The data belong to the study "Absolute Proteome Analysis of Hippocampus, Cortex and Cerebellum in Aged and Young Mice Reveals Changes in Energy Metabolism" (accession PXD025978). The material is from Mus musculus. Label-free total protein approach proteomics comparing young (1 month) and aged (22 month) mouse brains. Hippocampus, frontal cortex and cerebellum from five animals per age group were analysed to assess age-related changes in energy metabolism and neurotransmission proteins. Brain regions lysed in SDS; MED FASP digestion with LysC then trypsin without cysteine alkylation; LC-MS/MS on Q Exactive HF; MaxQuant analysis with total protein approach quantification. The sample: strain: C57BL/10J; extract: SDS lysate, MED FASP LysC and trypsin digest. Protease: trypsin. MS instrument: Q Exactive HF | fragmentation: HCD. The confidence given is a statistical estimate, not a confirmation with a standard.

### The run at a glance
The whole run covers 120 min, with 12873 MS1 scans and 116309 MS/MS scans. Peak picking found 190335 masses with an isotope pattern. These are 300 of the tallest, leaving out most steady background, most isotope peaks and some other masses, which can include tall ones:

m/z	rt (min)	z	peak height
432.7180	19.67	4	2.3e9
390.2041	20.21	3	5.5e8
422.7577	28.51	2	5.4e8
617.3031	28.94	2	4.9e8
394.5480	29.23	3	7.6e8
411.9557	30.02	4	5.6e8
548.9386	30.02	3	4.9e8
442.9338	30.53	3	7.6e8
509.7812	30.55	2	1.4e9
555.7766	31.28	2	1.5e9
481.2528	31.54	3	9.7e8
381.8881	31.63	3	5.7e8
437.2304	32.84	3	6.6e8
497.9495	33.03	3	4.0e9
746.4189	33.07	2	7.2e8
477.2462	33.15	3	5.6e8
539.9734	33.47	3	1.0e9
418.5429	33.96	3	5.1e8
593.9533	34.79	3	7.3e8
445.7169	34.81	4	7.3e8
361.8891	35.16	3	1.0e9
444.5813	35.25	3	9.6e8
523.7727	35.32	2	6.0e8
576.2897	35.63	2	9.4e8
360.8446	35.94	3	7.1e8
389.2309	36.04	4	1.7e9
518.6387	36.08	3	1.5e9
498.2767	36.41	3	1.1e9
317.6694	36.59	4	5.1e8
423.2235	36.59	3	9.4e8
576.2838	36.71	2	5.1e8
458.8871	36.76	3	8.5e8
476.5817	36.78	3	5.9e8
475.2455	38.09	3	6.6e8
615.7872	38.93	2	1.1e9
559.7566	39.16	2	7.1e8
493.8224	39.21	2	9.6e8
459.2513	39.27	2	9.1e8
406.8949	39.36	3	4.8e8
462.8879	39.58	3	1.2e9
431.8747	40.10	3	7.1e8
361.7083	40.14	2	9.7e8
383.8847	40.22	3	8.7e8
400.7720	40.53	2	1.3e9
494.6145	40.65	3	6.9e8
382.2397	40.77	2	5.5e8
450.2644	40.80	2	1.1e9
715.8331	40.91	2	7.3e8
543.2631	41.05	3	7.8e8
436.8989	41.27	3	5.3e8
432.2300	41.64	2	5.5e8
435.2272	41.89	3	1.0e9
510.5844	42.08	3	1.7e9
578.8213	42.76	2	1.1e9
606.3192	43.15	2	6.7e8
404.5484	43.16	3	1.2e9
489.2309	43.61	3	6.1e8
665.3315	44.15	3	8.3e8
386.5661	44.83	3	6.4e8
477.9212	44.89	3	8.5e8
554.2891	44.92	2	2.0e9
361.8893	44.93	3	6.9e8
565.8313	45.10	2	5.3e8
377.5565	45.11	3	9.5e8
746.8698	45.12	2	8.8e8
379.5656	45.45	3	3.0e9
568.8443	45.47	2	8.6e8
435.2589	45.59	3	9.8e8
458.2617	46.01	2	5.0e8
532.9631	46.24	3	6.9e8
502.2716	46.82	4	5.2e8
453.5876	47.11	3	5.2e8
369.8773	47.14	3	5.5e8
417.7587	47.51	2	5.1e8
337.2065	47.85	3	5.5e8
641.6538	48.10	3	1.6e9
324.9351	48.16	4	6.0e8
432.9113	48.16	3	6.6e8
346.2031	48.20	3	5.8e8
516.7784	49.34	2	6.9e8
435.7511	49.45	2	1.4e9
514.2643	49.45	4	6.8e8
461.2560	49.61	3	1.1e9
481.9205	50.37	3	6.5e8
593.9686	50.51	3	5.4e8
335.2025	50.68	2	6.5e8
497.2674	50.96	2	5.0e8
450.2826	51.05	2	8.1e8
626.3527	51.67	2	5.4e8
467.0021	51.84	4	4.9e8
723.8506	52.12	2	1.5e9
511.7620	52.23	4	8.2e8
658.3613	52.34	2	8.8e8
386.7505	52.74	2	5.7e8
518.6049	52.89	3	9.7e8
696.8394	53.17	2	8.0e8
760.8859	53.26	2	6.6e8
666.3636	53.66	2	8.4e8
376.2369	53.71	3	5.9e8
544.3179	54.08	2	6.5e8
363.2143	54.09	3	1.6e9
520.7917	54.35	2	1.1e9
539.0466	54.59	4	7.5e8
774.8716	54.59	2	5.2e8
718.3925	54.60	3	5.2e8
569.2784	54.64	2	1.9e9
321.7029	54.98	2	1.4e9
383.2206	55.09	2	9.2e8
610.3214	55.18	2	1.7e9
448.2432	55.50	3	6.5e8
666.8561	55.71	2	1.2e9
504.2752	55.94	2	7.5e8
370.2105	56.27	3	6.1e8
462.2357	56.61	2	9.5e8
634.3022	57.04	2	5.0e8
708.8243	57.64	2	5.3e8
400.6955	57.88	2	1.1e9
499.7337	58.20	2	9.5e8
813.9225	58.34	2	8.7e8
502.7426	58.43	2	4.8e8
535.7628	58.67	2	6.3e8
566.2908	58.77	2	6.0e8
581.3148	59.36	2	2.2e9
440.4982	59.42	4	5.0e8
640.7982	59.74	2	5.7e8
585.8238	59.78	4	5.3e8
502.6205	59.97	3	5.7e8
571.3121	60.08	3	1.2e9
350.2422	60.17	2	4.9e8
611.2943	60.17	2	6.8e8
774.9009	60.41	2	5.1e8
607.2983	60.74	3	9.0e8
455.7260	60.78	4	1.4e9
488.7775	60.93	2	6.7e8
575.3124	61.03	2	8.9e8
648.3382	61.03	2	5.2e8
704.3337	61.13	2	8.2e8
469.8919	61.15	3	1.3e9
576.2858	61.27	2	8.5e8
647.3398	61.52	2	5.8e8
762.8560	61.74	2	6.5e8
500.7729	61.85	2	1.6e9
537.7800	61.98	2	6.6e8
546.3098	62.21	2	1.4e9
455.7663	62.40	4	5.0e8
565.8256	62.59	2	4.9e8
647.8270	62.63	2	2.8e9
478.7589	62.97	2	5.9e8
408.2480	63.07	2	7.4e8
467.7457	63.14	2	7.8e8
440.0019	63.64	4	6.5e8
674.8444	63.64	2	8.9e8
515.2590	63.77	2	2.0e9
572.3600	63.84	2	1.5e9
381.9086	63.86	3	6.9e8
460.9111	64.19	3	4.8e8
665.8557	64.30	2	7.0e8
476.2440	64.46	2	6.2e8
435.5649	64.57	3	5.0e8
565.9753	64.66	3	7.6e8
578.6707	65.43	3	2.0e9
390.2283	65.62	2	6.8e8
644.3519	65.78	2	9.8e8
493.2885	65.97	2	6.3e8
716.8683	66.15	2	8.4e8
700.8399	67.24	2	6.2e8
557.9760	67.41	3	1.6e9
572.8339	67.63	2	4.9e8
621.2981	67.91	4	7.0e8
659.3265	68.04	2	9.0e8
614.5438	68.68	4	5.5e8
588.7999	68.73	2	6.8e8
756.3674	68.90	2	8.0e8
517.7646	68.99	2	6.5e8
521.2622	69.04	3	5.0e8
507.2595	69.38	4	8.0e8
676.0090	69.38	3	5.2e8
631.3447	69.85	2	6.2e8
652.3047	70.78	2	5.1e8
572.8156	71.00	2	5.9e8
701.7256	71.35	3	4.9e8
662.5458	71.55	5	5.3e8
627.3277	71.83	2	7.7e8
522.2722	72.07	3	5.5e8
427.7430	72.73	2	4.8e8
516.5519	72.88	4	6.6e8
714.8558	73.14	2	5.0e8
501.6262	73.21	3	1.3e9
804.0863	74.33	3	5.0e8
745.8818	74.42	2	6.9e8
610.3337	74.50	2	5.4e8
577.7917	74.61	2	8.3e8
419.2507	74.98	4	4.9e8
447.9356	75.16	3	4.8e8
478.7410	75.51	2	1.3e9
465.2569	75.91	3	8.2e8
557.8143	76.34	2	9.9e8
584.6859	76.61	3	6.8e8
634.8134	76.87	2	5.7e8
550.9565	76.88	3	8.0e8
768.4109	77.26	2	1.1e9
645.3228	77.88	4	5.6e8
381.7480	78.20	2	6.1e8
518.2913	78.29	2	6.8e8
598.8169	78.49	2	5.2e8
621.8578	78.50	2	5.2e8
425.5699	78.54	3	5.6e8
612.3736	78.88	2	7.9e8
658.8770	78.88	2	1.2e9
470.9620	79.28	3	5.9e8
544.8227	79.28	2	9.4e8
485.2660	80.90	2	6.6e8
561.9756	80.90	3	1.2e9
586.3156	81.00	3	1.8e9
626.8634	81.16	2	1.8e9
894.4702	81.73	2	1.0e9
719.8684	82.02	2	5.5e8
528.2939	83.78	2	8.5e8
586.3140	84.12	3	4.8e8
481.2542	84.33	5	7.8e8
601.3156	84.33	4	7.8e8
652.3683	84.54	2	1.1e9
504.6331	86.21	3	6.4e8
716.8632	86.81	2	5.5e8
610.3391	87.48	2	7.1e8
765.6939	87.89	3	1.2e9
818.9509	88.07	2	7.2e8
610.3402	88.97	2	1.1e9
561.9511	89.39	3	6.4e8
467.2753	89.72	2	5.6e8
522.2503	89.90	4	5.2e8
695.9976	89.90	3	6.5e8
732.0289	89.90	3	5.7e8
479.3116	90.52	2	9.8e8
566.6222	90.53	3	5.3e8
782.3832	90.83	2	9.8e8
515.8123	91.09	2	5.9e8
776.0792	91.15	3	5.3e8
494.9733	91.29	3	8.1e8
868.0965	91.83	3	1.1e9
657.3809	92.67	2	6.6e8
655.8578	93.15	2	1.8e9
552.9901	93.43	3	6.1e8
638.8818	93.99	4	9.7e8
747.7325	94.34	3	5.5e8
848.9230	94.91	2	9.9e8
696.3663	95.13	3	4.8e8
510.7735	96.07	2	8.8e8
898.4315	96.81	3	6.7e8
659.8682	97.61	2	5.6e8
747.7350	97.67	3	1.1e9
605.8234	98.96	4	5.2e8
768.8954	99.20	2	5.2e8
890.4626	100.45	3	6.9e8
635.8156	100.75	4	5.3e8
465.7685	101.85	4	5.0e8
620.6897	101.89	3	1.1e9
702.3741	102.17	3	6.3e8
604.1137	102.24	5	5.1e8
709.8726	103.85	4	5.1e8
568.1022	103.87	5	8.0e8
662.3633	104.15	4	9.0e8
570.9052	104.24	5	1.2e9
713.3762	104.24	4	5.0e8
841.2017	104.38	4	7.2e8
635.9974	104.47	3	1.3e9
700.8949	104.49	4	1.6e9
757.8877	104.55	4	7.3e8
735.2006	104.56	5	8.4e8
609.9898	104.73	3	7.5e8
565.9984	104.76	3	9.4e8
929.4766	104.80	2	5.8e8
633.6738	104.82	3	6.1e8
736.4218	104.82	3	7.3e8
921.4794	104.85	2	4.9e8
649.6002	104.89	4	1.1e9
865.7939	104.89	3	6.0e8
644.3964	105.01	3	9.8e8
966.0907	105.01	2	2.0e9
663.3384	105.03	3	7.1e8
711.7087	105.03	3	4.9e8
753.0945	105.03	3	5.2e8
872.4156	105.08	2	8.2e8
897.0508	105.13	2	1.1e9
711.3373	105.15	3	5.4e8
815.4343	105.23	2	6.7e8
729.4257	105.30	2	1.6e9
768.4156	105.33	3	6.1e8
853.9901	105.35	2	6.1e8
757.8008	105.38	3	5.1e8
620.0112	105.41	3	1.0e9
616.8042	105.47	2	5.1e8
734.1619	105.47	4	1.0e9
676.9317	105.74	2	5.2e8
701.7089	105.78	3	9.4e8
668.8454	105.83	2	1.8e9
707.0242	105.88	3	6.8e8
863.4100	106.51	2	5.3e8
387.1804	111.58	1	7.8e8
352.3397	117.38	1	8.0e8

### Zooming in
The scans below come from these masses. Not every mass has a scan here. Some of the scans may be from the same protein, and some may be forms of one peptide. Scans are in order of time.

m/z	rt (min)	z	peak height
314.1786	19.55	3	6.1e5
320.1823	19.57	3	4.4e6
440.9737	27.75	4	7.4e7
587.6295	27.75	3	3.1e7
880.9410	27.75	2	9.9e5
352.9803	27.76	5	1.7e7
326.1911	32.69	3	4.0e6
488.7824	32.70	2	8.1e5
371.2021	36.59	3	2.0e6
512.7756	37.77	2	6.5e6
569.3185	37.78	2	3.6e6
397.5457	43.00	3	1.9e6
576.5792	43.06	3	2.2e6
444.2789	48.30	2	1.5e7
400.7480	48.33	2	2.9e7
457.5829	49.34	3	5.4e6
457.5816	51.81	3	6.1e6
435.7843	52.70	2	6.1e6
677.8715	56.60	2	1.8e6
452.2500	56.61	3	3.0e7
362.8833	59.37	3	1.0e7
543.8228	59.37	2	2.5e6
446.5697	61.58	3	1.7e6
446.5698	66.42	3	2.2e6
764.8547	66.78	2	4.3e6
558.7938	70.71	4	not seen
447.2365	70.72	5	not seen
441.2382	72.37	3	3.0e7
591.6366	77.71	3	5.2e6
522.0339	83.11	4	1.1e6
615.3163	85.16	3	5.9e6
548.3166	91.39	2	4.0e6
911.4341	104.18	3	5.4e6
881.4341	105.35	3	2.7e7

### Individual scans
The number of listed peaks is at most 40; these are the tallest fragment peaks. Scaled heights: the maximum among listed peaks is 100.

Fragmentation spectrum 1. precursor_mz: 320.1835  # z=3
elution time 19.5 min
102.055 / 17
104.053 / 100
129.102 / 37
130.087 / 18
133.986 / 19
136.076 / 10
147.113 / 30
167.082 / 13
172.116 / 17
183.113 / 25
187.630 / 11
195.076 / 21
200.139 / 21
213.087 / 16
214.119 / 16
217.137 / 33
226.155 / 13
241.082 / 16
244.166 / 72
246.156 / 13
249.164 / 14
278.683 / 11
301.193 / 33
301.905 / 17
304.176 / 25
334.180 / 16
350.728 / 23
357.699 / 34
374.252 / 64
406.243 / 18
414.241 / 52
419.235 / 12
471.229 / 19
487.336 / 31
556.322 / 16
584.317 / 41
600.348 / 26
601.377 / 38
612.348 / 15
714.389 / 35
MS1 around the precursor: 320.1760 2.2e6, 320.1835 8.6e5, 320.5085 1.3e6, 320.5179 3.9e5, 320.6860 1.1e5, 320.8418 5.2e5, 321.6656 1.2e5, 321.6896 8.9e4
Peptide candidates:
#1 EEVNIARK	confident
Assigned peaks: a1 102.055 | y1-H2O 129.102 | y1-NH3 130.087 | y1 147.113 | y3++ 187.630 | b2-H2O 241.082 | y5++ 301.193 | y6++ 350.728 | y3 374.252 | y7-H2O++ 406.243 | y4 487.336 | y5 601.377

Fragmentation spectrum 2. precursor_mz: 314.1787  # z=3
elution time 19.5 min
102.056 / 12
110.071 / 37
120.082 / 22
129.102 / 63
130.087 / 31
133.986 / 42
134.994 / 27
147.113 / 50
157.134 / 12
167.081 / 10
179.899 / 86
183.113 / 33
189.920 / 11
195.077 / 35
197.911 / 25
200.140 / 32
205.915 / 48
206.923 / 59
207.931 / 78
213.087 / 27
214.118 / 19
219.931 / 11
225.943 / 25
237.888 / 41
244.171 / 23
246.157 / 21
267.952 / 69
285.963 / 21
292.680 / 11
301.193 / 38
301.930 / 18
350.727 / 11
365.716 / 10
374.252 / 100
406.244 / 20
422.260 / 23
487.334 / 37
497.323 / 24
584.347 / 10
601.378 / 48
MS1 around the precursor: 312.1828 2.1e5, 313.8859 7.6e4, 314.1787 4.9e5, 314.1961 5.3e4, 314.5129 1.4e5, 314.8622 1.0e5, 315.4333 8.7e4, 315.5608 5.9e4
Against scan 1, this peptide measures about 18.01 Da lighter. Shared peaks include scan 1's y1, y3, y4, y5, y5++ and y6++.
Peptide candidates:
#1 EE(-18.01)VNIARK	leaning
#2 E(-18.01)EVNIARK	doubtful
Assigned peaks, taking the likeliest candidate: a1 102.056 | y1-H2O 129.102 | y1-NH3 130.087 | y1 147.113 | a2 213.087 | y4++ 244.171 | y5-NH3++ 292.680 | y5++ 301.193 | y6++ 350.727 | y3 374.252 | y7++ 406.244 | y4 487.334 | y5-NH3 584.347 | y5 601.378

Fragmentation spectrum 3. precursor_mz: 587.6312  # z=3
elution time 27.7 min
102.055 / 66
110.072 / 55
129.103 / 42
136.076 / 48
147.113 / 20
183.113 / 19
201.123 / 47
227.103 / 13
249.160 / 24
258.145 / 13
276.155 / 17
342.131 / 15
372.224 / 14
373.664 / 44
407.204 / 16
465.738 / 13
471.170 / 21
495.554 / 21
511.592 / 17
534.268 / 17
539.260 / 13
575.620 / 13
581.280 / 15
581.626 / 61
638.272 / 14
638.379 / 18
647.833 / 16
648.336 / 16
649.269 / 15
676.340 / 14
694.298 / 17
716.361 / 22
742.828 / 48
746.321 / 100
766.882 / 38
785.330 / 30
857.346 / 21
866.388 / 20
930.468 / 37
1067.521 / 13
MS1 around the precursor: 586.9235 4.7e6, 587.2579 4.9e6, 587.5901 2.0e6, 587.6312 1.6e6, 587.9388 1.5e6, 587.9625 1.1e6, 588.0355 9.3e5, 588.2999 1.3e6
Peptide candidates:
#1 EVTHNIHYETYRAK	fairly confident
Assigned peaks: a1 102.055 | imm. H 110.072 | y1-H2O 129.103 | imm. Y 136.076 | y1 147.113 | a2 201.123 | b7-H2O++ 407.204 | y7++ 465.738 | y12+++ 511.592 | y8++ 534.268 | parent-H2O+++ 581.626 | y10++ 647.833 | y10++ M+1 648.336 | b6-H2O 676.340 | y11++ 716.361 | y12++ 766.882 | y7 930.468 | y8 1067.521

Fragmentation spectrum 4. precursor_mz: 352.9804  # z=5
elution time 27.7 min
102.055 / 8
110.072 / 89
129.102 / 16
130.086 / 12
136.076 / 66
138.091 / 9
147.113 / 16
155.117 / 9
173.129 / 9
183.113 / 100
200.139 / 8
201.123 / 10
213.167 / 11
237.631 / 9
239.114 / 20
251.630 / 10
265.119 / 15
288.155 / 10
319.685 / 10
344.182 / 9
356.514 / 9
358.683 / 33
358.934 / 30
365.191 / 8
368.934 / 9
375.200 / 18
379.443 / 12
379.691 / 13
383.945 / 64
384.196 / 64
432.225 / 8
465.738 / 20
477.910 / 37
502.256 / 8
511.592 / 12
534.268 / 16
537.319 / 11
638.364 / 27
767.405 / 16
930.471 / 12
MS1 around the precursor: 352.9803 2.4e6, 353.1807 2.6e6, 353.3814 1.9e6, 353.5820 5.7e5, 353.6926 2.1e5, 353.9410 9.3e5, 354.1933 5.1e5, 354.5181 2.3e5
Same neutral mass as scan 3, in a different charge state and at about the same time. The peaks in common include that scan's y1, y7, y7++, y8++ and y12+++.
Peptide candidates:
#1 EVTHNIHYETYRAK	confident
Assigned peaks: a1 102.055 | imm. H 110.072 | y1-H2O 129.102 | y1-NH3 130.086 | imm. Y 136.076 | y1 147.113 | y2-H2O 200.139 | a2 201.123 | internal-TH 239.114 | internal-TY 265.119 | y5++ 319.685 | y8+++ 356.514 | internal-HNI 365.191 | y6-H2O++ 375.200 | y10+++ 432.225 | y7++ 465.738 | y11+++ 477.910 | internal-HNIH 502.256 | y12+++ 511.592 | y8++ 534.268 | y4 537.319 | y5 638.364 | y6 767.405 | y7 930.471

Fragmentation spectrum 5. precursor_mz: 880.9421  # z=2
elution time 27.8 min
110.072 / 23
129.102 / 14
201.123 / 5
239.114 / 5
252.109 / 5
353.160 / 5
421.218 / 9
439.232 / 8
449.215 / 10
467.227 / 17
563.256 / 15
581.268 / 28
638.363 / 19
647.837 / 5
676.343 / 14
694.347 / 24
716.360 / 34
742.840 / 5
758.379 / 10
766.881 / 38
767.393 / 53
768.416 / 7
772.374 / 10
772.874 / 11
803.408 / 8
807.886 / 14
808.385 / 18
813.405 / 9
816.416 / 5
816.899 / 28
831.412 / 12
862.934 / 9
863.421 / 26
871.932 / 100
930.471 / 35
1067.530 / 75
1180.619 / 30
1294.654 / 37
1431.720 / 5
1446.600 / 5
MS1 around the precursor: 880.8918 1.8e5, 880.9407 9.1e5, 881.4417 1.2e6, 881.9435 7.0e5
Same neutral mass as scan 3, at another charge and at about the same time. Shared peaks include that scan's y7, y8, y10++, y11++ and y12++.
Peptide candidates:
#1 EVTHNIHYETYRAK	confident
Assigned peaks: imm. H 110.072 | y1-H2O 129.102 | a2 201.123 | internal-TH 239.114 | internal-HN 252.109 | internal-THN 353.160 | internal-TYR 421.218 | a4 439.232 | b4-H2O 449.215 | b4 467.227 | b5-H2O 563.256 | b5 581.268 | y5 638.363 | y10++ 647.837 | b6-H2O 676.343 | b6 694.347 | y11++ 716.360 | y12-NH3++ 758.379 | y12++ 766.881 | y6 767.393 | b12++ 772.374 | b12++ M+1 772.874 | b13++ 807.886 | b13++ M+1 808.385 | b7-H2O 813.405 | y13++ 816.416 | b7 831.412 | parent-H2O++ 871.932 | y7 930.471 | y8 1067.530 | y9 1180.619 | y10 1294.654 | y11 1431.720

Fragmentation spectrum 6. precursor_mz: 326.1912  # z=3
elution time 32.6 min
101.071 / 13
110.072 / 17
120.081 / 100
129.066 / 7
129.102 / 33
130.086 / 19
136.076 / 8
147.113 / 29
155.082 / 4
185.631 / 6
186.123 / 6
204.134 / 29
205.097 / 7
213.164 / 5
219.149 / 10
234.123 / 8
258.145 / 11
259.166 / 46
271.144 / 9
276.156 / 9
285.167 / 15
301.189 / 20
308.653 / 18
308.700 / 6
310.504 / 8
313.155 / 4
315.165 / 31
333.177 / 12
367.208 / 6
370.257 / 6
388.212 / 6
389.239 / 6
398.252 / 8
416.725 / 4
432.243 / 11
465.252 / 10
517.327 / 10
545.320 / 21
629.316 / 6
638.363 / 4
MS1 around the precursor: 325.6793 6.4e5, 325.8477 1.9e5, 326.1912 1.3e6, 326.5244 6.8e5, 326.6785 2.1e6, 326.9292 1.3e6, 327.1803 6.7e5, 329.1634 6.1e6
Peptide candidates:
#1 GARIFVEGK	confident
Assigned peaks: a2 101.071 | imm. F 120.081 | b2 129.066 | y1-H2O 129.102 | y1-NH3 130.086 | y1 147.113 | y2-H2O 186.123 | y2 204.134 | b3 285.167 | y3-H2O 315.165 | y3 333.177 | a4 370.257 | b4 398.252 | y4 432.243 | a5 517.327 | b5 545.320

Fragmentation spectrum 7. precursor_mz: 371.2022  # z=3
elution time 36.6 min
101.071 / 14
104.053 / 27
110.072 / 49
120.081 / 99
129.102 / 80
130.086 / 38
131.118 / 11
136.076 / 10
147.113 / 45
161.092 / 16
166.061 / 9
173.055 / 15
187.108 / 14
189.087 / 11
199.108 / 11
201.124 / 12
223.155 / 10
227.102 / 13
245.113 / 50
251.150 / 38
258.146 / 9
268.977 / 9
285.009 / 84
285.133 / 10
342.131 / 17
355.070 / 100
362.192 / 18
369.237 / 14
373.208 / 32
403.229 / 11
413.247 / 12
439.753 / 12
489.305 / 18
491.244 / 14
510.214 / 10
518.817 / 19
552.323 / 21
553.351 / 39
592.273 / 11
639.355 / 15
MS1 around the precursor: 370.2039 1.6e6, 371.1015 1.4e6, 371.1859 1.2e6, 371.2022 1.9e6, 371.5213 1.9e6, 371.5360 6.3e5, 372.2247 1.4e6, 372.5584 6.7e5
Peptide candidates:
#1 IQFHNVKPE	doubtful
#2 LQFHNVKPE	doubtful
Assigned peaks, taking the likeliest candidate: imm. Q 101.071 | imm. H 110.072 | imm. F 120.081 | y3++ 187.108 | y2-H2O 227.102 | y2 245.113 | y6++ 362.192 | y3 373.208 | y8-NH3++ 491.244

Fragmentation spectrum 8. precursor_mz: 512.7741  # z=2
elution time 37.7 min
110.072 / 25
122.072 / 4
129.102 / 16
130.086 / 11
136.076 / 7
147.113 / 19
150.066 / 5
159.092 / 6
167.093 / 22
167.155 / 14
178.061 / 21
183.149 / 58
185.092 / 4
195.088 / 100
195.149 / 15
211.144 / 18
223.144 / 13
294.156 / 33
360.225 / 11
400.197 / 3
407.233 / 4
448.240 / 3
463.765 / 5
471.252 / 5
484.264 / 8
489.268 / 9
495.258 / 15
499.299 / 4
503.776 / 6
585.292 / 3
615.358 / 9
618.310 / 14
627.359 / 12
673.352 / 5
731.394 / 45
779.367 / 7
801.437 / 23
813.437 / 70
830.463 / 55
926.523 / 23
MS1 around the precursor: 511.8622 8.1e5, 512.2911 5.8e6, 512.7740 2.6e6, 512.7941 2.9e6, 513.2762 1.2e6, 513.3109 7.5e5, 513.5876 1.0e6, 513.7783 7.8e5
Peptide candidates:
#1 GHVIEEGGVK	confident
Assigned peaks: imm. H 110.072 | y1-H2O 129.102 | y1-NH3 130.086 | y1 147.113 | a2 167.093 | b2 195.088 | b3 294.156 | y4 360.225 | y5-H2O 471.252 | y9++ 484.264 | y5 489.268 | y6 618.310 | y7 731.394 | b8 779.367 | y8-NH3 813.437 | y8 830.463

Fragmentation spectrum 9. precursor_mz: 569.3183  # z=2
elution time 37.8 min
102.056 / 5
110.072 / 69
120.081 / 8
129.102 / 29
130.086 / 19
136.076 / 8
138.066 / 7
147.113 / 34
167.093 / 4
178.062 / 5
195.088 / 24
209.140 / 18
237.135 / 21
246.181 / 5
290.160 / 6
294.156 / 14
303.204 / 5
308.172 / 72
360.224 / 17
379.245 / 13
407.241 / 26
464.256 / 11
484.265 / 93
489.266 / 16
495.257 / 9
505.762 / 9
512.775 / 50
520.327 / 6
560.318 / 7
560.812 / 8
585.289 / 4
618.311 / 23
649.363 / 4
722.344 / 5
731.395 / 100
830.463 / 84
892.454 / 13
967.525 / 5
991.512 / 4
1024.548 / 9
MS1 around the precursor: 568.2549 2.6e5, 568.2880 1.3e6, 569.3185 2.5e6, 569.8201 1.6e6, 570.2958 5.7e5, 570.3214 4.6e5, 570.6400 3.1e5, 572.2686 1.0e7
Compared with scan 8, this peptide measures about 113.09 Da heavier. The two peak together, so the shorter may have broken off the longer in the ion source. Recurring here: that scan's y1, y4, y5, y6, y7, y8 and y9++. Shifted by that mass: that scan's b2 to 308.172 (b3 here), b3 to 407.241 (b4 here), b8 to 892.454 (b9 here).
Peptide candidates:
#1 IGHVIEEGGVK	confident
Assigned peaks: imm. E 102.056 | imm. H 110.072 | y1-H2O 129.102 | y1-NH3 130.086 | y1 147.113 | internal-GH-CO 167.093 | internal-GH 195.088 | internal-HV-CO 209.140 | internal-HV 237.135 | y2 246.181 | b3-H2O 290.160 | internal-GHV 294.156 | y3 303.204 | b3 308.172 | y4 360.224 | a4 379.245 | b4 407.241 | y9++ 484.265 | y5 489.266 | y10++ 512.775 | b5 520.327 | parent-H2O++ 560.318 | y6 618.311 | b6 649.363 | y7 731.395 | y8 830.463 | b9 892.454 | y9 967.525 | y10 1024.548

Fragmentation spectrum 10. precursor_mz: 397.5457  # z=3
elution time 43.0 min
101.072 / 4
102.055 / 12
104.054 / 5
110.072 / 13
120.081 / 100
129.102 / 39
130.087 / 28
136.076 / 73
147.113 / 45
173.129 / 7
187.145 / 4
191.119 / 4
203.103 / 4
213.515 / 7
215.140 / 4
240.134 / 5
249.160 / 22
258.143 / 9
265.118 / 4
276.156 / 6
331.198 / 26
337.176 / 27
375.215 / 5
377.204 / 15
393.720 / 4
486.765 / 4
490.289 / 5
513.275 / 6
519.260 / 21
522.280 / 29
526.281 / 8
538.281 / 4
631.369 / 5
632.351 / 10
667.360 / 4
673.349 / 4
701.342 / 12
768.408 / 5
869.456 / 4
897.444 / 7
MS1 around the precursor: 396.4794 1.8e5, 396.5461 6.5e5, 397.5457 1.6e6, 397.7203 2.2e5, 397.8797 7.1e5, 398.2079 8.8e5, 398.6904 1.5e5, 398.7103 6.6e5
Peptide candidates:
#1 FARYYLTEK	confident
Assigned peaks: imm. E 102.055 | imm. F 120.081 | y1-H2O 129.102 | y1-NH3 130.087 | imm. Y 136.076 | y1 147.113 | internal-LT-CO 187.145 | a2 191.119 | internal-LT 215.140 | y2-H2O 258.143 | y2 276.156 | b3 375.215 | y3 377.204 | y7++ 486.765 | y4 490.289 | y8-H2O++ 513.275 | y8++ 522.280 | b4 538.281 | a5 673.349 | b5 701.342

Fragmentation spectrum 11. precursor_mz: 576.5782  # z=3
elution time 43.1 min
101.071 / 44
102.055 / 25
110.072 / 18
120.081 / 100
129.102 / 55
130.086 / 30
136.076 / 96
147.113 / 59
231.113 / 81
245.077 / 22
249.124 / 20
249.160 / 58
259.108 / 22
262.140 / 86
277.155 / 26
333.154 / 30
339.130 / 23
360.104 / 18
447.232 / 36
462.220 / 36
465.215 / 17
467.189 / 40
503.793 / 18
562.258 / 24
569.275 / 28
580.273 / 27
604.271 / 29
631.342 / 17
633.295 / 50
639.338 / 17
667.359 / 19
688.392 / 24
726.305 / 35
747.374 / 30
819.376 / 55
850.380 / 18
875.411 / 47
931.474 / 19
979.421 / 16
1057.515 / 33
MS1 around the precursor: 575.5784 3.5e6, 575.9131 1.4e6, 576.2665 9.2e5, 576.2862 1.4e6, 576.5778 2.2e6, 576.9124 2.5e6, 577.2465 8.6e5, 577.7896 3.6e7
Peptide candidates:
#1 EFDEDLEDKTEN(+0.98)DK	fairly confident
Assigned peaks: a1 102.055 | imm. F 120.081 | y1-H2O 129.102 | y1-NH3 130.086 | y1 147.113 | a2 249.124 | b2-H2O 259.108 | y2 262.140 | internal-DED 360.104 | y10++ 604.271 | y12++ 726.305 | y7 850.380 | y8 979.421

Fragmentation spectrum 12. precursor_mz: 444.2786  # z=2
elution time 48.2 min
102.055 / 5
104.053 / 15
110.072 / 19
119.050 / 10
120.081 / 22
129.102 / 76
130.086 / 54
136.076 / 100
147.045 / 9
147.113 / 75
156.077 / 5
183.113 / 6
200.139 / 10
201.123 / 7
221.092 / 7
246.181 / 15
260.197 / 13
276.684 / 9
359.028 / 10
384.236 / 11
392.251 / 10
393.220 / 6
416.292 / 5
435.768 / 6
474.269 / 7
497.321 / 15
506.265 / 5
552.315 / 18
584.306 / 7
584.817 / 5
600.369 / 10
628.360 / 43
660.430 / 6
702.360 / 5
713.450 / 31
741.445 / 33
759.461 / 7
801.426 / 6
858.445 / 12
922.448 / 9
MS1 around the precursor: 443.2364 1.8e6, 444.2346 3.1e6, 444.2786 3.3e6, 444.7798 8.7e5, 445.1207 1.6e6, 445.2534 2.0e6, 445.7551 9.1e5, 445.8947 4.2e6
Peptide candidates:
#1 NLRIMLK	tentative
#2 NLRLMLK	tentative
Assigned peaks, taking the likeliest candidate: imm. M 104.053 | y1-H2O 129.102 | y1-NH3 130.086 | y1 147.113 | a2 200.139 | y2 260.197 | b3 384.236 | parent-NH3++ 435.768 | b4 497.321 | a5 600.369 | b5 628.360 | y5 660.430 | a6 713.450 | b6 741.445

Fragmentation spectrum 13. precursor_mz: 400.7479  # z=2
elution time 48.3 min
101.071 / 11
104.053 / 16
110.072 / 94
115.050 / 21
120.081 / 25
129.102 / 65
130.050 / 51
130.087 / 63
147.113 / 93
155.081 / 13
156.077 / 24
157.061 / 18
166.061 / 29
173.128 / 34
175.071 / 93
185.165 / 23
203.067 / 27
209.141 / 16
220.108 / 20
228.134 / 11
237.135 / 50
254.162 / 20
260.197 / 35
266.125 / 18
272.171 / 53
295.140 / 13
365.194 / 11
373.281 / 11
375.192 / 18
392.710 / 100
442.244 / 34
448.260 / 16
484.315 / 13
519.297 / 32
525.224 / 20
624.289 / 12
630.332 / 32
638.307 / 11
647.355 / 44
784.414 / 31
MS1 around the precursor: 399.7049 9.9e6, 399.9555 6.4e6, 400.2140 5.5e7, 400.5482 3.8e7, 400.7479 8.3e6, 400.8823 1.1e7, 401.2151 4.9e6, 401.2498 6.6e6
Peptide candidates:
#1 EAVQLLK	tentative
Assigned peaks: imm. Q 101.071 | y1-H2O 129.102 | y1-NH3 130.087 | y1 147.113 | y2 260.197 | y3 373.281 | y4-NH3 484.315

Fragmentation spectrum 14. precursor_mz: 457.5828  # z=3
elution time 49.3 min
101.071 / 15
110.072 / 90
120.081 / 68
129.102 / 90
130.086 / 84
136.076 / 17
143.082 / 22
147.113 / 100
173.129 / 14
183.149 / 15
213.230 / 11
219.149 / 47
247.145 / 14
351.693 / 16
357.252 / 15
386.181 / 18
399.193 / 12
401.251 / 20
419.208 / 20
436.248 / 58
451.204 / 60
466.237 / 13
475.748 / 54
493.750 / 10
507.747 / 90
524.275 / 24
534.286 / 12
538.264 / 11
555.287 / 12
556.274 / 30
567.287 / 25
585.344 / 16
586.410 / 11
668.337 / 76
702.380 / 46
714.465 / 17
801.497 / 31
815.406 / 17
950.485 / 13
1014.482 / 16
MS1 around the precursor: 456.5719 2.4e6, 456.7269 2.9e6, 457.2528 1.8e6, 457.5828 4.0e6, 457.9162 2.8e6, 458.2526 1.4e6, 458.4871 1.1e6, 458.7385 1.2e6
Peptide candidates:
#1 HM(+15.99)ESRIMIPLK	leaning
#2 HMESRIM(+15.99)IPLK	doubtful
Assigned peaks, taking the likeliest candidate: imm. H 110.072 | y1-H2O 129.102 | y1-NH3 130.086 | y1 147.113 | y3 357.252 | parent-CH4SO+++ 436.248 | b7++ 451.204 | b8++ 507.747 | b9++ 556.274 | y6 714.465 | b8-CH4SO 950.485 | b8 1014.482

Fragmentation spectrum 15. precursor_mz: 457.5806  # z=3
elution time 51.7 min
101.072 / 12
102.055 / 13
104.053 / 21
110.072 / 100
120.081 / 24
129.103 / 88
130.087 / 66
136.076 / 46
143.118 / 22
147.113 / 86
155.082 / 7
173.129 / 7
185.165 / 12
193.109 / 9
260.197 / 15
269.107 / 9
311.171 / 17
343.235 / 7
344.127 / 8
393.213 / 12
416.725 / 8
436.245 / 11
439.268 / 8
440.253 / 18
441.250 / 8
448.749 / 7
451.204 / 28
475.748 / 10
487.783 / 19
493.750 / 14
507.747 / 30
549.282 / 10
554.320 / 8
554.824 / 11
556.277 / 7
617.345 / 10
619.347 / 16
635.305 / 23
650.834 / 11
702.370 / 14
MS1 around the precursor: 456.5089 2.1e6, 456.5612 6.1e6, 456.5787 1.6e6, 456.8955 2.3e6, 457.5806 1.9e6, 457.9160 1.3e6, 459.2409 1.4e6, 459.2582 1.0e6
Peptide candidates:
#1 HMESRIM(+15.99)IPLK	confident
Assigned peaks: imm. E 102.055 | imm. M 104.053 | imm. H 110.072 | y1-H2O 129.103 | y1-NH3 130.087 | y1 147.113 | y2 260.197 | b2 269.107 | parent-CH4SO+++ 436.245 | b7++ 451.204 | b8++ 507.747 | b9++ 556.277 | y10++ 617.345

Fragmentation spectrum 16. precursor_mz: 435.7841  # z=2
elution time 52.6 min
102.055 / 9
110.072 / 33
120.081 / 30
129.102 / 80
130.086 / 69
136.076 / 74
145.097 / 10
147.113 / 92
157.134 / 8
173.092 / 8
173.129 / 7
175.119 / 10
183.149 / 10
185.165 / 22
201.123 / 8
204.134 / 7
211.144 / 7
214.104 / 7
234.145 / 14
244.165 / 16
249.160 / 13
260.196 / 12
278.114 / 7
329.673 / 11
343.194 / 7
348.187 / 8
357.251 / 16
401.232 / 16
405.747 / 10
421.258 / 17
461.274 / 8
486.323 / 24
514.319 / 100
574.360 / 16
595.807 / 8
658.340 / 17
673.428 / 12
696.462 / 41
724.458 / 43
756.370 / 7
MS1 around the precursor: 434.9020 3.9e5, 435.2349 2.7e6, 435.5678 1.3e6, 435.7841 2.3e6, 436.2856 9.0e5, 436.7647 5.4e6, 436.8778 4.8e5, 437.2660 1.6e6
Peptide candidates:
#1 MLRIPIK	tentative
Assigned peaks: y1-H2O 129.102 | y1-NH3 130.086 | y1 147.113 | y2 260.196 | y3 357.251 | b3 401.232 | a4 486.323 | b4 514.319 | a6 696.462 | b6 724.458

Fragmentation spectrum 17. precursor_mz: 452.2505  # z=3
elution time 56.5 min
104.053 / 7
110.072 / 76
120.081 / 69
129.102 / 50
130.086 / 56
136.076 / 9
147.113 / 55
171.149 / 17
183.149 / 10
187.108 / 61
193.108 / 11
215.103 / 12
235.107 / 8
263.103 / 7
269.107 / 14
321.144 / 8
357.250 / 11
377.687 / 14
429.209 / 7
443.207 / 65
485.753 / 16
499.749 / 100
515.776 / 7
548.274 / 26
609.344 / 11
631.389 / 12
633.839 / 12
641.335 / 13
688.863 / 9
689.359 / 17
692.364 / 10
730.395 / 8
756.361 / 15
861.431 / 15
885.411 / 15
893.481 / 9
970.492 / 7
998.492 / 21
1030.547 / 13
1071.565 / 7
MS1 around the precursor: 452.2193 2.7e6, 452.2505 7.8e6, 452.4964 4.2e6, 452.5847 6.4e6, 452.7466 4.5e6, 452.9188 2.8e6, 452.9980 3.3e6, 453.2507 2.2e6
Compared with scan 15, this peptide measures about 15.99 Da lighter. Shared peaks include that scan's b2 and y1. Shifted by that mass, divided by the ion's charge: scan 15's b7++ to 443.207, b8++ to 499.749, b9++ to 548.274, y10++ to 609.344.
Peptide candidates:
#1 HMESRIMIPLK	confident
Assigned peaks: imm. M 104.053 | imm. H 110.072 | y1-H2O 129.102 | y1-NH3 130.086 | y1 147.113 | b2 269.107 | b5++ 321.144 | y3 357.250 | b6++ 377.687 | b7++ 443.207 | b8++ 499.749 | b9++ 548.274 | y10++ 609.344 | b7 885.411 | a8 970.492 | b8 998.492

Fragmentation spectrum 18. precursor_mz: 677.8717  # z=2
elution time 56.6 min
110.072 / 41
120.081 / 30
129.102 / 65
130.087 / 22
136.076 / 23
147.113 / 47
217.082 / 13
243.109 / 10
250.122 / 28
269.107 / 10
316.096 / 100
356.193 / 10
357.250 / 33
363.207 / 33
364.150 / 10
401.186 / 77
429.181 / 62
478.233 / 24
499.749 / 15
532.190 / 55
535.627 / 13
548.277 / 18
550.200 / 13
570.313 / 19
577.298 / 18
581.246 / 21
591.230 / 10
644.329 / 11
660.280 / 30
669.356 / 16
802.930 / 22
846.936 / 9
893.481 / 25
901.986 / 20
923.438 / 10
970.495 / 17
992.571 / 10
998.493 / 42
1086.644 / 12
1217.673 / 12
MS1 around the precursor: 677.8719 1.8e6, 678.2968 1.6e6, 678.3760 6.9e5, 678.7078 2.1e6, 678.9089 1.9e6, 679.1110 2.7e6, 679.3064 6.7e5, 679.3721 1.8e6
The same neutral mass as scan 17, at another charge and at about the same time. Shared peaks include scan 17's b2, b8, b8++, b9++, y1 and y3.
Peptide candidates:
#1 HMESRIMIPLK	confident
Assigned peaks: imm. H 110.072 | y1-H2O 129.102 | y1-NH3 130.087 | y1 147.113 | b2 269.107 | y3 357.250 | b8++ 499.749 | b9++ 548.277 | parent-NH3++ 669.356 | a8 970.495 | b8 998.493 | y9 1086.644 | y10 1217.673

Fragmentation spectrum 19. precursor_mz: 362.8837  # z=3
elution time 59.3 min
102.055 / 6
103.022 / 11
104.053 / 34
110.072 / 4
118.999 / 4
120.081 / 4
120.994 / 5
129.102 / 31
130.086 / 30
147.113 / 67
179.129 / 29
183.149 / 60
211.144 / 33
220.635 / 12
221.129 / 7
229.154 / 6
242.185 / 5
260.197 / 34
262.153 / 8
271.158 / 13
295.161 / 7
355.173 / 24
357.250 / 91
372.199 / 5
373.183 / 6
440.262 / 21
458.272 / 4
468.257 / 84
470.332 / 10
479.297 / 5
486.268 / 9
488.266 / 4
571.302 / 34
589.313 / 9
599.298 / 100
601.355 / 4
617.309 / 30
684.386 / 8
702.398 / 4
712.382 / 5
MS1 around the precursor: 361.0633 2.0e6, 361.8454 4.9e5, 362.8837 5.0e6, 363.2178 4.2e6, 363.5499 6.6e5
Compared with scan 17, the neutral mass is about 268.10 Da lighter. Shared peaks include that scan's y1 and y3. Moved by the same mass: that scan's b7 to 617.309 (b5 here).
Peptide candidates:
#1 ESRIMIPLK	confident
Assigned peaks: a1 102.055 | imm. M 104.053 | y1-H2O 129.102 | y1-NH3 130.086 | y1 147.113 | y3++ 179.129 | internal-IP-CO 183.149 | internal-IP 211.144 | y2-H2O 242.185 | y2 260.197 | b3-H2O 355.173 | y3 357.250 | b3 373.183 | a4 458.272 | b4-H2O 468.257 | y4 470.332 | y8++ 479.297 | b4 486.268 | internal-SRIM 488.266 | a5 589.313 | b5-H2O 599.298 | b5 617.309 | b6-H2O 712.382

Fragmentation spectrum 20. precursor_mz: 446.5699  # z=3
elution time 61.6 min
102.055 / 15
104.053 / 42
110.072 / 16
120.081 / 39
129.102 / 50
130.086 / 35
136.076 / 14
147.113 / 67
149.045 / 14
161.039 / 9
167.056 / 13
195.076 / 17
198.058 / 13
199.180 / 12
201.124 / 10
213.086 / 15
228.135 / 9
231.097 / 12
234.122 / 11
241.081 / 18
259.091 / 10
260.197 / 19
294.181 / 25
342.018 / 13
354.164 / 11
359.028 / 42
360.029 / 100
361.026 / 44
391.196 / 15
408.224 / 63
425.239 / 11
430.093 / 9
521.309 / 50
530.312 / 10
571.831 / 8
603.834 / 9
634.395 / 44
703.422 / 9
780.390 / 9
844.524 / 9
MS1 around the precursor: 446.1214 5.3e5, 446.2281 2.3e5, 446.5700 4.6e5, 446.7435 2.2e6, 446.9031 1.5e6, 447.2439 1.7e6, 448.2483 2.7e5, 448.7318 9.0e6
Peptide candidates:
#1 MM(+15.99)NTDLSRILK	leaning
#2 M(+15.99)MNTDLSRILK	doubtful
Assigned peaks, taking the likeliest candidate: imm. M 104.053 | y1-H2O 129.102 | y1-NH3 130.086 | y1 147.113 | y2 260.197 | parent-CH4SO+++ 425.239 | y9-H2O++ 521.309 | y9++ 530.312 | y10-CH4SO++ 571.831 | y10++ 603.834 | y7 844.524

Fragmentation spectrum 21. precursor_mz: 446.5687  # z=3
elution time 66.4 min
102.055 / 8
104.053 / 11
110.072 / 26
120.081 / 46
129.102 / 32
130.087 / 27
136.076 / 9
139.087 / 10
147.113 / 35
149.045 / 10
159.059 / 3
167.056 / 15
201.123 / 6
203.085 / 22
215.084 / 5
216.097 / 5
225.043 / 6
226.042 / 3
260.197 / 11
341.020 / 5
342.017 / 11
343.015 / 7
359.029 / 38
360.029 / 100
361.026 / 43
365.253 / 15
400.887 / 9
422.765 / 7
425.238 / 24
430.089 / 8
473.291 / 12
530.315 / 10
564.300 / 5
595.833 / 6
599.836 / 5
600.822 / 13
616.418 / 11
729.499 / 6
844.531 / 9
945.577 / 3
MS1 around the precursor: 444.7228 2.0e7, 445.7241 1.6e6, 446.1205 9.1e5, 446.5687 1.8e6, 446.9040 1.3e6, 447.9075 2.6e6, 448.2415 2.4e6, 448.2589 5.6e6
Peptide candidates:
#1 M(+15.99)MNTDLSRILK	fairly confident
#2 MM(+15.99)NTDLSRILK	doubtful
Assigned peaks, taking the likeliest candidate: imm. M 104.053 | y1-H2O 129.102 | y1-NH3 130.087 | y1 147.113 | b2-CH4SO 215.084 | y2 260.197 | y6++ 365.253 | y7++ 422.765 | parent-CH4SO+++ 425.238 | y8++ 473.291 | y9++ 530.315 | y10++ 595.833 | y5 616.418 | y6 729.499 | y7 844.531 | y8 945.577

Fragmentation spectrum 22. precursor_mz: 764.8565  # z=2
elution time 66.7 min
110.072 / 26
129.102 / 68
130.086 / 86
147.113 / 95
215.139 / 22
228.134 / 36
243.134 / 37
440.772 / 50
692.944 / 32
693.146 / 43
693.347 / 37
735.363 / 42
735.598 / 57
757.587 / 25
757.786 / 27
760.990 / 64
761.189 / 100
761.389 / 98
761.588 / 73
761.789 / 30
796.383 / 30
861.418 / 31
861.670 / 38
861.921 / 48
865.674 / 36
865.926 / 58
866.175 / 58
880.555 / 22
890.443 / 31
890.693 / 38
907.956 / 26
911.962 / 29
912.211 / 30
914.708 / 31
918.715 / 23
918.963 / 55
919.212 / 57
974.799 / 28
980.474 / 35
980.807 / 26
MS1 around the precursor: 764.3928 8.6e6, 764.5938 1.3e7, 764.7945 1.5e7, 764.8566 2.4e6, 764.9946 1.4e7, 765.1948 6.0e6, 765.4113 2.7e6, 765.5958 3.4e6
Peptide candidates:
#1 LEMEMVTQQYEK	fairly confident
Assigned peaks: y1-H2O 129.102 | y1-NH3 130.086 | y1 147.113 | a2 215.139 | b2 243.134 | y6 796.383

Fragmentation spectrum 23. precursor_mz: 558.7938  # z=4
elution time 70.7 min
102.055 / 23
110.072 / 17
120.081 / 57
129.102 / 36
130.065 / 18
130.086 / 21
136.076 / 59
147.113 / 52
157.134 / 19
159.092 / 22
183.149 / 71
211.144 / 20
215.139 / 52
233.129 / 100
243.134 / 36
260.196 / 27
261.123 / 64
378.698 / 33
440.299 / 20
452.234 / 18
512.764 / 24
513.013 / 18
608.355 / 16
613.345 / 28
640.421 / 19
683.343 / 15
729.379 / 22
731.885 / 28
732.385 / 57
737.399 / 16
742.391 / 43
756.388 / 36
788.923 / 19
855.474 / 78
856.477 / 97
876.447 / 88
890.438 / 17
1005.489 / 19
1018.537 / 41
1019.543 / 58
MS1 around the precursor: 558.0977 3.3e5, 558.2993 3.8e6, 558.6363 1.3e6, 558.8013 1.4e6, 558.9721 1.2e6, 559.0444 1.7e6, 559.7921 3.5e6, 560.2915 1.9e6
Peptide candidates:
#1 LAPGGHVGRFCIWTESAFRK	fairly confident
Assigned peaks: imm. E 102.055 | imm. H 110.072 | imm. F 120.081 | y1-H2O 129.102 | y1-NH3 130.086 | y1 147.113 | a2 157.134 | imm. W 159.092 | y8++ 512.764 | y5 608.355 | y18+++ 683.343 | y6 737.399

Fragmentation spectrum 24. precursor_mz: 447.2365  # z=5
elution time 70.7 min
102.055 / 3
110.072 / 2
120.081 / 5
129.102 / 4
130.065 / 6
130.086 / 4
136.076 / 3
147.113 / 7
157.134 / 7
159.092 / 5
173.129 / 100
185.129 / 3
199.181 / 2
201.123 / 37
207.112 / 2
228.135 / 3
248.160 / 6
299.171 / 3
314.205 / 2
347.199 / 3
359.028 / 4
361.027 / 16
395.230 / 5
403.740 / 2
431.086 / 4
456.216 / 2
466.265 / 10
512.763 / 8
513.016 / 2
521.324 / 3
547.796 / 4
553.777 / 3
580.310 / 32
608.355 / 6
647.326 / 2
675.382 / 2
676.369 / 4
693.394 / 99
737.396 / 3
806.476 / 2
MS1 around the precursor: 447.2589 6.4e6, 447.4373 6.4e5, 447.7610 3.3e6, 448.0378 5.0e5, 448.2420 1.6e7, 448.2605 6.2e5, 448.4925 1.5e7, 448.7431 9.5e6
Same neutral mass as scan 23, in a different charge state and at about the same time. Recurring here: scan 23's y1, y5, y6 and y8++.
Peptide candidates:
#1 LAPGGHVGRFCIWTESAFRK	fairly confident
Assigned peaks: imm. E 102.055 | imm. H 110.072 | imm. F 120.081 | y1-H2O 129.102 | y1-NH3 130.086 | y1 147.113 | a2 157.134 | imm. W 159.092 | b2 185.129 | y8++ 512.763 | y4 521.324 | y5 608.355 | y6 737.396

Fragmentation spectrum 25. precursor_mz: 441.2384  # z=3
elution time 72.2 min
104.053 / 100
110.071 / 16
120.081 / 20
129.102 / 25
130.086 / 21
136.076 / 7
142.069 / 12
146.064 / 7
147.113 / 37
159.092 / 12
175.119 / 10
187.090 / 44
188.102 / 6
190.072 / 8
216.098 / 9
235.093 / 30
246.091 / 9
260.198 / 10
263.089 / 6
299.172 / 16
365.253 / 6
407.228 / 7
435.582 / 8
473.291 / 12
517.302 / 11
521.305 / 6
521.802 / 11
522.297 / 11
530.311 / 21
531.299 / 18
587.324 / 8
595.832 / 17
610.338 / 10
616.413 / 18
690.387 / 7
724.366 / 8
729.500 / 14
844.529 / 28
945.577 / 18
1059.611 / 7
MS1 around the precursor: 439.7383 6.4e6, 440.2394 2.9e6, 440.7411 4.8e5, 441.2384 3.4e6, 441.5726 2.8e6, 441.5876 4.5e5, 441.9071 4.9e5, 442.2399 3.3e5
Against scan 21, the neutral mass is about 15.99 Da lighter. Recurring here: scan 21's y5, y6, y6++, y7, y8, y8++, y9++ and y10++.
Peptide candidates:
#1 MMNTDLSRILK	confident
Assigned peaks: imm. M 104.053 | y1-H2O 129.102 | y1-NH3 130.086 | y1 147.113 | internal-NT-CO 188.102 | internal-NT 216.098 | a2 235.093 | internal-MN 246.091 | y2 260.198 | b2 263.089 | y6++ 365.253 | y8++ 473.291 | y9-H2O++ 521.305 | y9-NH3++ 521.802 | y9++ 530.311 | y10-NH3++ 587.324 | y10++ 595.832 | y5 616.413 | y6 729.500 | y7 844.529 | y8 945.577 | y9 1059.611

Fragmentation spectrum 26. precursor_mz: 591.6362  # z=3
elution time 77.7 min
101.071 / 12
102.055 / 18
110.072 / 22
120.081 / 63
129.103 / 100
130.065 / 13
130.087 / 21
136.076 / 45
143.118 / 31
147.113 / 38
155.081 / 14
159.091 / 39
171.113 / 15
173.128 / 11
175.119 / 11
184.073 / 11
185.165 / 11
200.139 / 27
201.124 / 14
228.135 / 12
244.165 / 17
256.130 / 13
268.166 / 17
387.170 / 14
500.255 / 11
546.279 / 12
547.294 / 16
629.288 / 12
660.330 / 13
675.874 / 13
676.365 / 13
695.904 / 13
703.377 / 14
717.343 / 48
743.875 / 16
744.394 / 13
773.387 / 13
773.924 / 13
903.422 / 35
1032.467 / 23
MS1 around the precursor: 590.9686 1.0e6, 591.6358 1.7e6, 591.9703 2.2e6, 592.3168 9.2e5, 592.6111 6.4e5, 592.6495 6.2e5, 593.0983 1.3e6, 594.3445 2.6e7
Peptide candidates:
#1 LKPGTMIEWGNNWAR	fairly confident
Assigned peaks: imm. E 102.055 | imm. W 159.091 | y1 175.119 | internal-PGT 256.130 | internal-PGTM 387.170 | internal-PGTMI 500.255 | y4 546.279 | y6 717.343 | y7 903.422 | y8 1032.467

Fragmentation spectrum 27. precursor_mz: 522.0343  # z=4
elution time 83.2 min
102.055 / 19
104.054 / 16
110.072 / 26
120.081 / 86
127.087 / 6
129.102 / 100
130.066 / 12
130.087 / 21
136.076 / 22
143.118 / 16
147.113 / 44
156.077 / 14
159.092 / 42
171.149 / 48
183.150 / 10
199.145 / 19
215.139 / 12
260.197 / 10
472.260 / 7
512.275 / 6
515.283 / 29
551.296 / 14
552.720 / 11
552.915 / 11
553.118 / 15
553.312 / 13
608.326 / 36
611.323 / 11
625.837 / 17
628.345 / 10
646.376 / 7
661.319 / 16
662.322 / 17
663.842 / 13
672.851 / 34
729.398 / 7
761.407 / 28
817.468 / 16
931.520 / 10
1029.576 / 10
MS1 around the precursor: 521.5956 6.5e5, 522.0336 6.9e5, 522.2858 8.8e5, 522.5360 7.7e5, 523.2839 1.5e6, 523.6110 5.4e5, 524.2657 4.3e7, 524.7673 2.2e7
Peptide candidates:
#1 LKPGTMIEWGNNWARAIK	fairly confident
Assigned peaks: imm. E 102.055 | imm. M 104.054 | y1-H2O 129.102 | y1-NH3 130.087 | y1 147.113 | imm. W 159.092 | y2 260.197 | y9++ 515.283 | y10++ 608.326 | b6-NH3 611.323 | b6 628.345 | b12-H2O++ 662.322 | y11-H2O++ 663.842 | y11++ 672.851 | y12++ 729.398 | y9 1029.576

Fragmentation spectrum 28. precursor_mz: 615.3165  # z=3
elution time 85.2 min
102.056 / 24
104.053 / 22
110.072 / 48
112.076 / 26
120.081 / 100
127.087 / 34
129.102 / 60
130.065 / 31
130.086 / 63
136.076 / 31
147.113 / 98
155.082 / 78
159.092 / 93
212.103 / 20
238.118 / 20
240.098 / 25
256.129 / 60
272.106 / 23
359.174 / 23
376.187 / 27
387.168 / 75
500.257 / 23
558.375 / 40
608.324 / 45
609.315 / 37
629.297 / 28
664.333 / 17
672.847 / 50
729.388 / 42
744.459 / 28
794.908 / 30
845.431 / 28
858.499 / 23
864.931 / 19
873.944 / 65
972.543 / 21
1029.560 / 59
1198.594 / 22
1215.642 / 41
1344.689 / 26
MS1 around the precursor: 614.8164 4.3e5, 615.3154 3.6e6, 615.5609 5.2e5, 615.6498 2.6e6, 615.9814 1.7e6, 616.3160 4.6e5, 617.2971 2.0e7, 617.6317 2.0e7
Compared with scan 27, this peptide measures about 241.18 Da lighter. Shared peaks include scan 27's y1, y9, y10++, y11++ and y12++. Moved by the same mass: scan 27's b6 to 387.168 (b4 here).
Peptide candidates:
#1 PGTMIEWGNNWARAIK	confident
Assigned peaks: imm. E 102.056 | imm. M 104.053 | a2 127.087 | y1-H2O 129.102 | y1-NH3 130.086 | y1 147.113 | b2 155.082 | imm. W 159.092 | b3-H2O 238.118 | b3 256.129 | a4 359.174 | b4 387.168 | b5 500.257 | y5 558.375 | y10++ 608.324 | parent-H2O+++ 609.315 | b6 629.297 | y11-NH3++ 664.333 | y11++ 672.847 | y12++ 729.388 | y6 744.459 | y13++ 794.908 | y14++ 845.431 | y7 858.499 | y15-H2O++ 864.931 | y15++ 873.944 | y8 972.543 | y9 1029.560 | y10 1215.642 | y11 1344.689

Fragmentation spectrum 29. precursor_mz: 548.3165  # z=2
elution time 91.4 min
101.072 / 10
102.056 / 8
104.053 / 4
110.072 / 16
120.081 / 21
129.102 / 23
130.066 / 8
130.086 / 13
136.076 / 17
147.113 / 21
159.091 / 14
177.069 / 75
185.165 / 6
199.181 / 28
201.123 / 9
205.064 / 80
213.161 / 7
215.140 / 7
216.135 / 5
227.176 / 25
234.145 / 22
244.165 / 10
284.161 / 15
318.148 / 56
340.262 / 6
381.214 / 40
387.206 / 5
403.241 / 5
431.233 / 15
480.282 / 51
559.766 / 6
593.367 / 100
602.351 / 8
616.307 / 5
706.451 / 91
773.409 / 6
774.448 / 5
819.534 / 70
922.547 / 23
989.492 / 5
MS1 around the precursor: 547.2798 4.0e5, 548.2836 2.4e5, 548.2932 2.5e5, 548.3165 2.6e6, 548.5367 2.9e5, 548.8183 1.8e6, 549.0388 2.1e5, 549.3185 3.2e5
Peptide candidates: unassigned

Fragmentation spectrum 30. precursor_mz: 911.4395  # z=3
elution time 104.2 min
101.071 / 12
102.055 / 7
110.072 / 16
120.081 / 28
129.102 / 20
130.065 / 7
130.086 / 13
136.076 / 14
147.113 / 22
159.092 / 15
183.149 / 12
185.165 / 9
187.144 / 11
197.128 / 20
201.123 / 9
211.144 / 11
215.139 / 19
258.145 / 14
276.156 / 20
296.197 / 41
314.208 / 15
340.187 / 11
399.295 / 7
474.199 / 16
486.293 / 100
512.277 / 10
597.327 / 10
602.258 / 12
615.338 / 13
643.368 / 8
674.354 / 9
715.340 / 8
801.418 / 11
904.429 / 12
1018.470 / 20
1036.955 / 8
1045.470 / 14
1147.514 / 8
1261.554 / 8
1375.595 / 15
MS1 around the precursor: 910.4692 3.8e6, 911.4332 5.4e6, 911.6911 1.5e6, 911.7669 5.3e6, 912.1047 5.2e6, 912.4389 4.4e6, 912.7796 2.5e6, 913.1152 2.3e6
Peptide candidates:
#1 LTVIDTPGFGDQINNENCWEPIEK	confident
Assigned peaks: imm. Q 101.071 | imm. E 102.055 | imm. F 120.081 | y1-H2O 129.102 | y1-NH3 130.086 | y1 147.113 | imm. W 159.092 | internal-PI-CO 183.149 | a2 187.144 | b2-H2O 197.128 | internal-TV 201.123 | internal-PI 211.144 | b2 215.139 | y2-H2O 258.145 | y2 276.156 | b3-H2O 296.197 | b3 314.208 | internal-EPI 340.187 | internal-PGFGD 474.199 | y4 486.293 | y5-H2O 597.327 | internal-PGFGDQ 602.258 | y5 615.338 | b6 643.368 | y6 801.418 | y7 904.429 | y8 1018.470 | y18-NH3++ 1036.955 | y18++ 1045.470 | y9 1147.514 | y10 1261.554 | y11 1375.595

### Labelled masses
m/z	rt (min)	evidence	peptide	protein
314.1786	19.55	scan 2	EE(-18.01)VNIARK (site uncertain)	Septin3
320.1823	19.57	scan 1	EEVNIARK	Septin3
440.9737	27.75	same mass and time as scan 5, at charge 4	EVTHNIHYETYRAK	Septin3
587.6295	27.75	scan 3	EVTHNIHYETYRAK	Septin3
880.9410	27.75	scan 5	EVTHNIHYETYRAK	Septin3
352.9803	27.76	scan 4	EVTHNIHYETYRAK	Septin3
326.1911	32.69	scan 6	GARIFVEGK	Ssbp1
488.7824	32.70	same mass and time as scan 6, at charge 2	GARIFVEGK	Ssbp1
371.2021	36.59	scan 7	IQFHNVKPE (only a guess)	Nipsnap1 (or a close relative), if the peptide is right
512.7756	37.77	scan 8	GHVIEEGGVK	Septin3
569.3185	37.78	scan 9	IGHVIEEGGVK	Septin3
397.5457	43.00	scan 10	FARYYLTEK	Slc29a2
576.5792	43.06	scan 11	EFDEDLEDKTEN(+0.98)DK	Septin3
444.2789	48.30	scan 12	NLRIMLK (I or L uncertain)	Rpl4 (or a close relative)
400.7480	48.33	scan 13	EAVQLLK (only a guess)	Rpl4, if the peptide is right
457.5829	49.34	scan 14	HM(+15.99)ESRIMIPLK (site uncertain)	Nipsnap1
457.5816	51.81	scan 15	HMESRIM(+15.99)IPLK	Nipsnap1
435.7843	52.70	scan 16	MLRIPIK (uncertain)	-
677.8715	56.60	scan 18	HMESRIMIPLK	Nipsnap1
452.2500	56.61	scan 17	HMESRIMIPLK	Nipsnap1
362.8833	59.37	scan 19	ESRIMIPLK	Nipsnap1 (or a close relative)
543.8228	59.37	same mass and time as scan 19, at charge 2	ESRIMIPLK	Nipsnap1 (or a close relative)
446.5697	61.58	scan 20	MM(+15.99)NTDLSRILK (site uncertain)	Rpl4
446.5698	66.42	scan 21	M(+15.99)MNTDLSRILK (site uncertain)	Rpl4
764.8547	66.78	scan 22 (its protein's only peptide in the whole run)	LEMEMVTQQYEK	Tmem266 (rests on one peptide)
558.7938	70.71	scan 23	LAPGGHVGRFCIWTESAFRK	Rpl4
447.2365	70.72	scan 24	LAPGGHVGRFCIWTESAFRK	Rpl4
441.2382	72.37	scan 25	MMNTDLSRILK	Rpl4
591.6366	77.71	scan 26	LKPGTMIEWGNNWAR	Nipsnap1
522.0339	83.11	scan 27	LKPGTMIEWGNNWARAIK	Nipsnap1
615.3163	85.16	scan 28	PGTMIEWGNNWARAIK	Nipsnap1
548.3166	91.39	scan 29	unknown	-
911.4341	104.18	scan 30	LTVIDTPGFGDQINNENCWEPIEK	Septin3
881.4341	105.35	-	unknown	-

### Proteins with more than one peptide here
- Scans 1, 2, 3, 4, 5, 8, 9, 11 and 30: 6 peptides of Neuronal-specific septin-3 (Septin3, Q9Z1S5). These scans cover residues 108-118, 121-144, 156-163, 240-253 and 314-327 of its 350 residues.
- Scans 12, 20, 21, 23, 24 and 25: 3 peptides of Large ribosomal subunit protein uL4 (Rpl4, Q9D8E6). These scans cover residues 240-259, 284-294 and 321-327 of its 419 residues. 1 of the peptides could also come from a close relative. Scan 13 may belong here too.
- Scans 14, 15, 17, 18, 19, 26, 27 and 28: 5 peptides of Protein NipSnap homolog 1 (Nipsnap1, O55125). These scans cover residues 192-209 and 269-279 of its 284 residues. 1 of the peptides could also come from a close relative. Scan 7 may belong here too.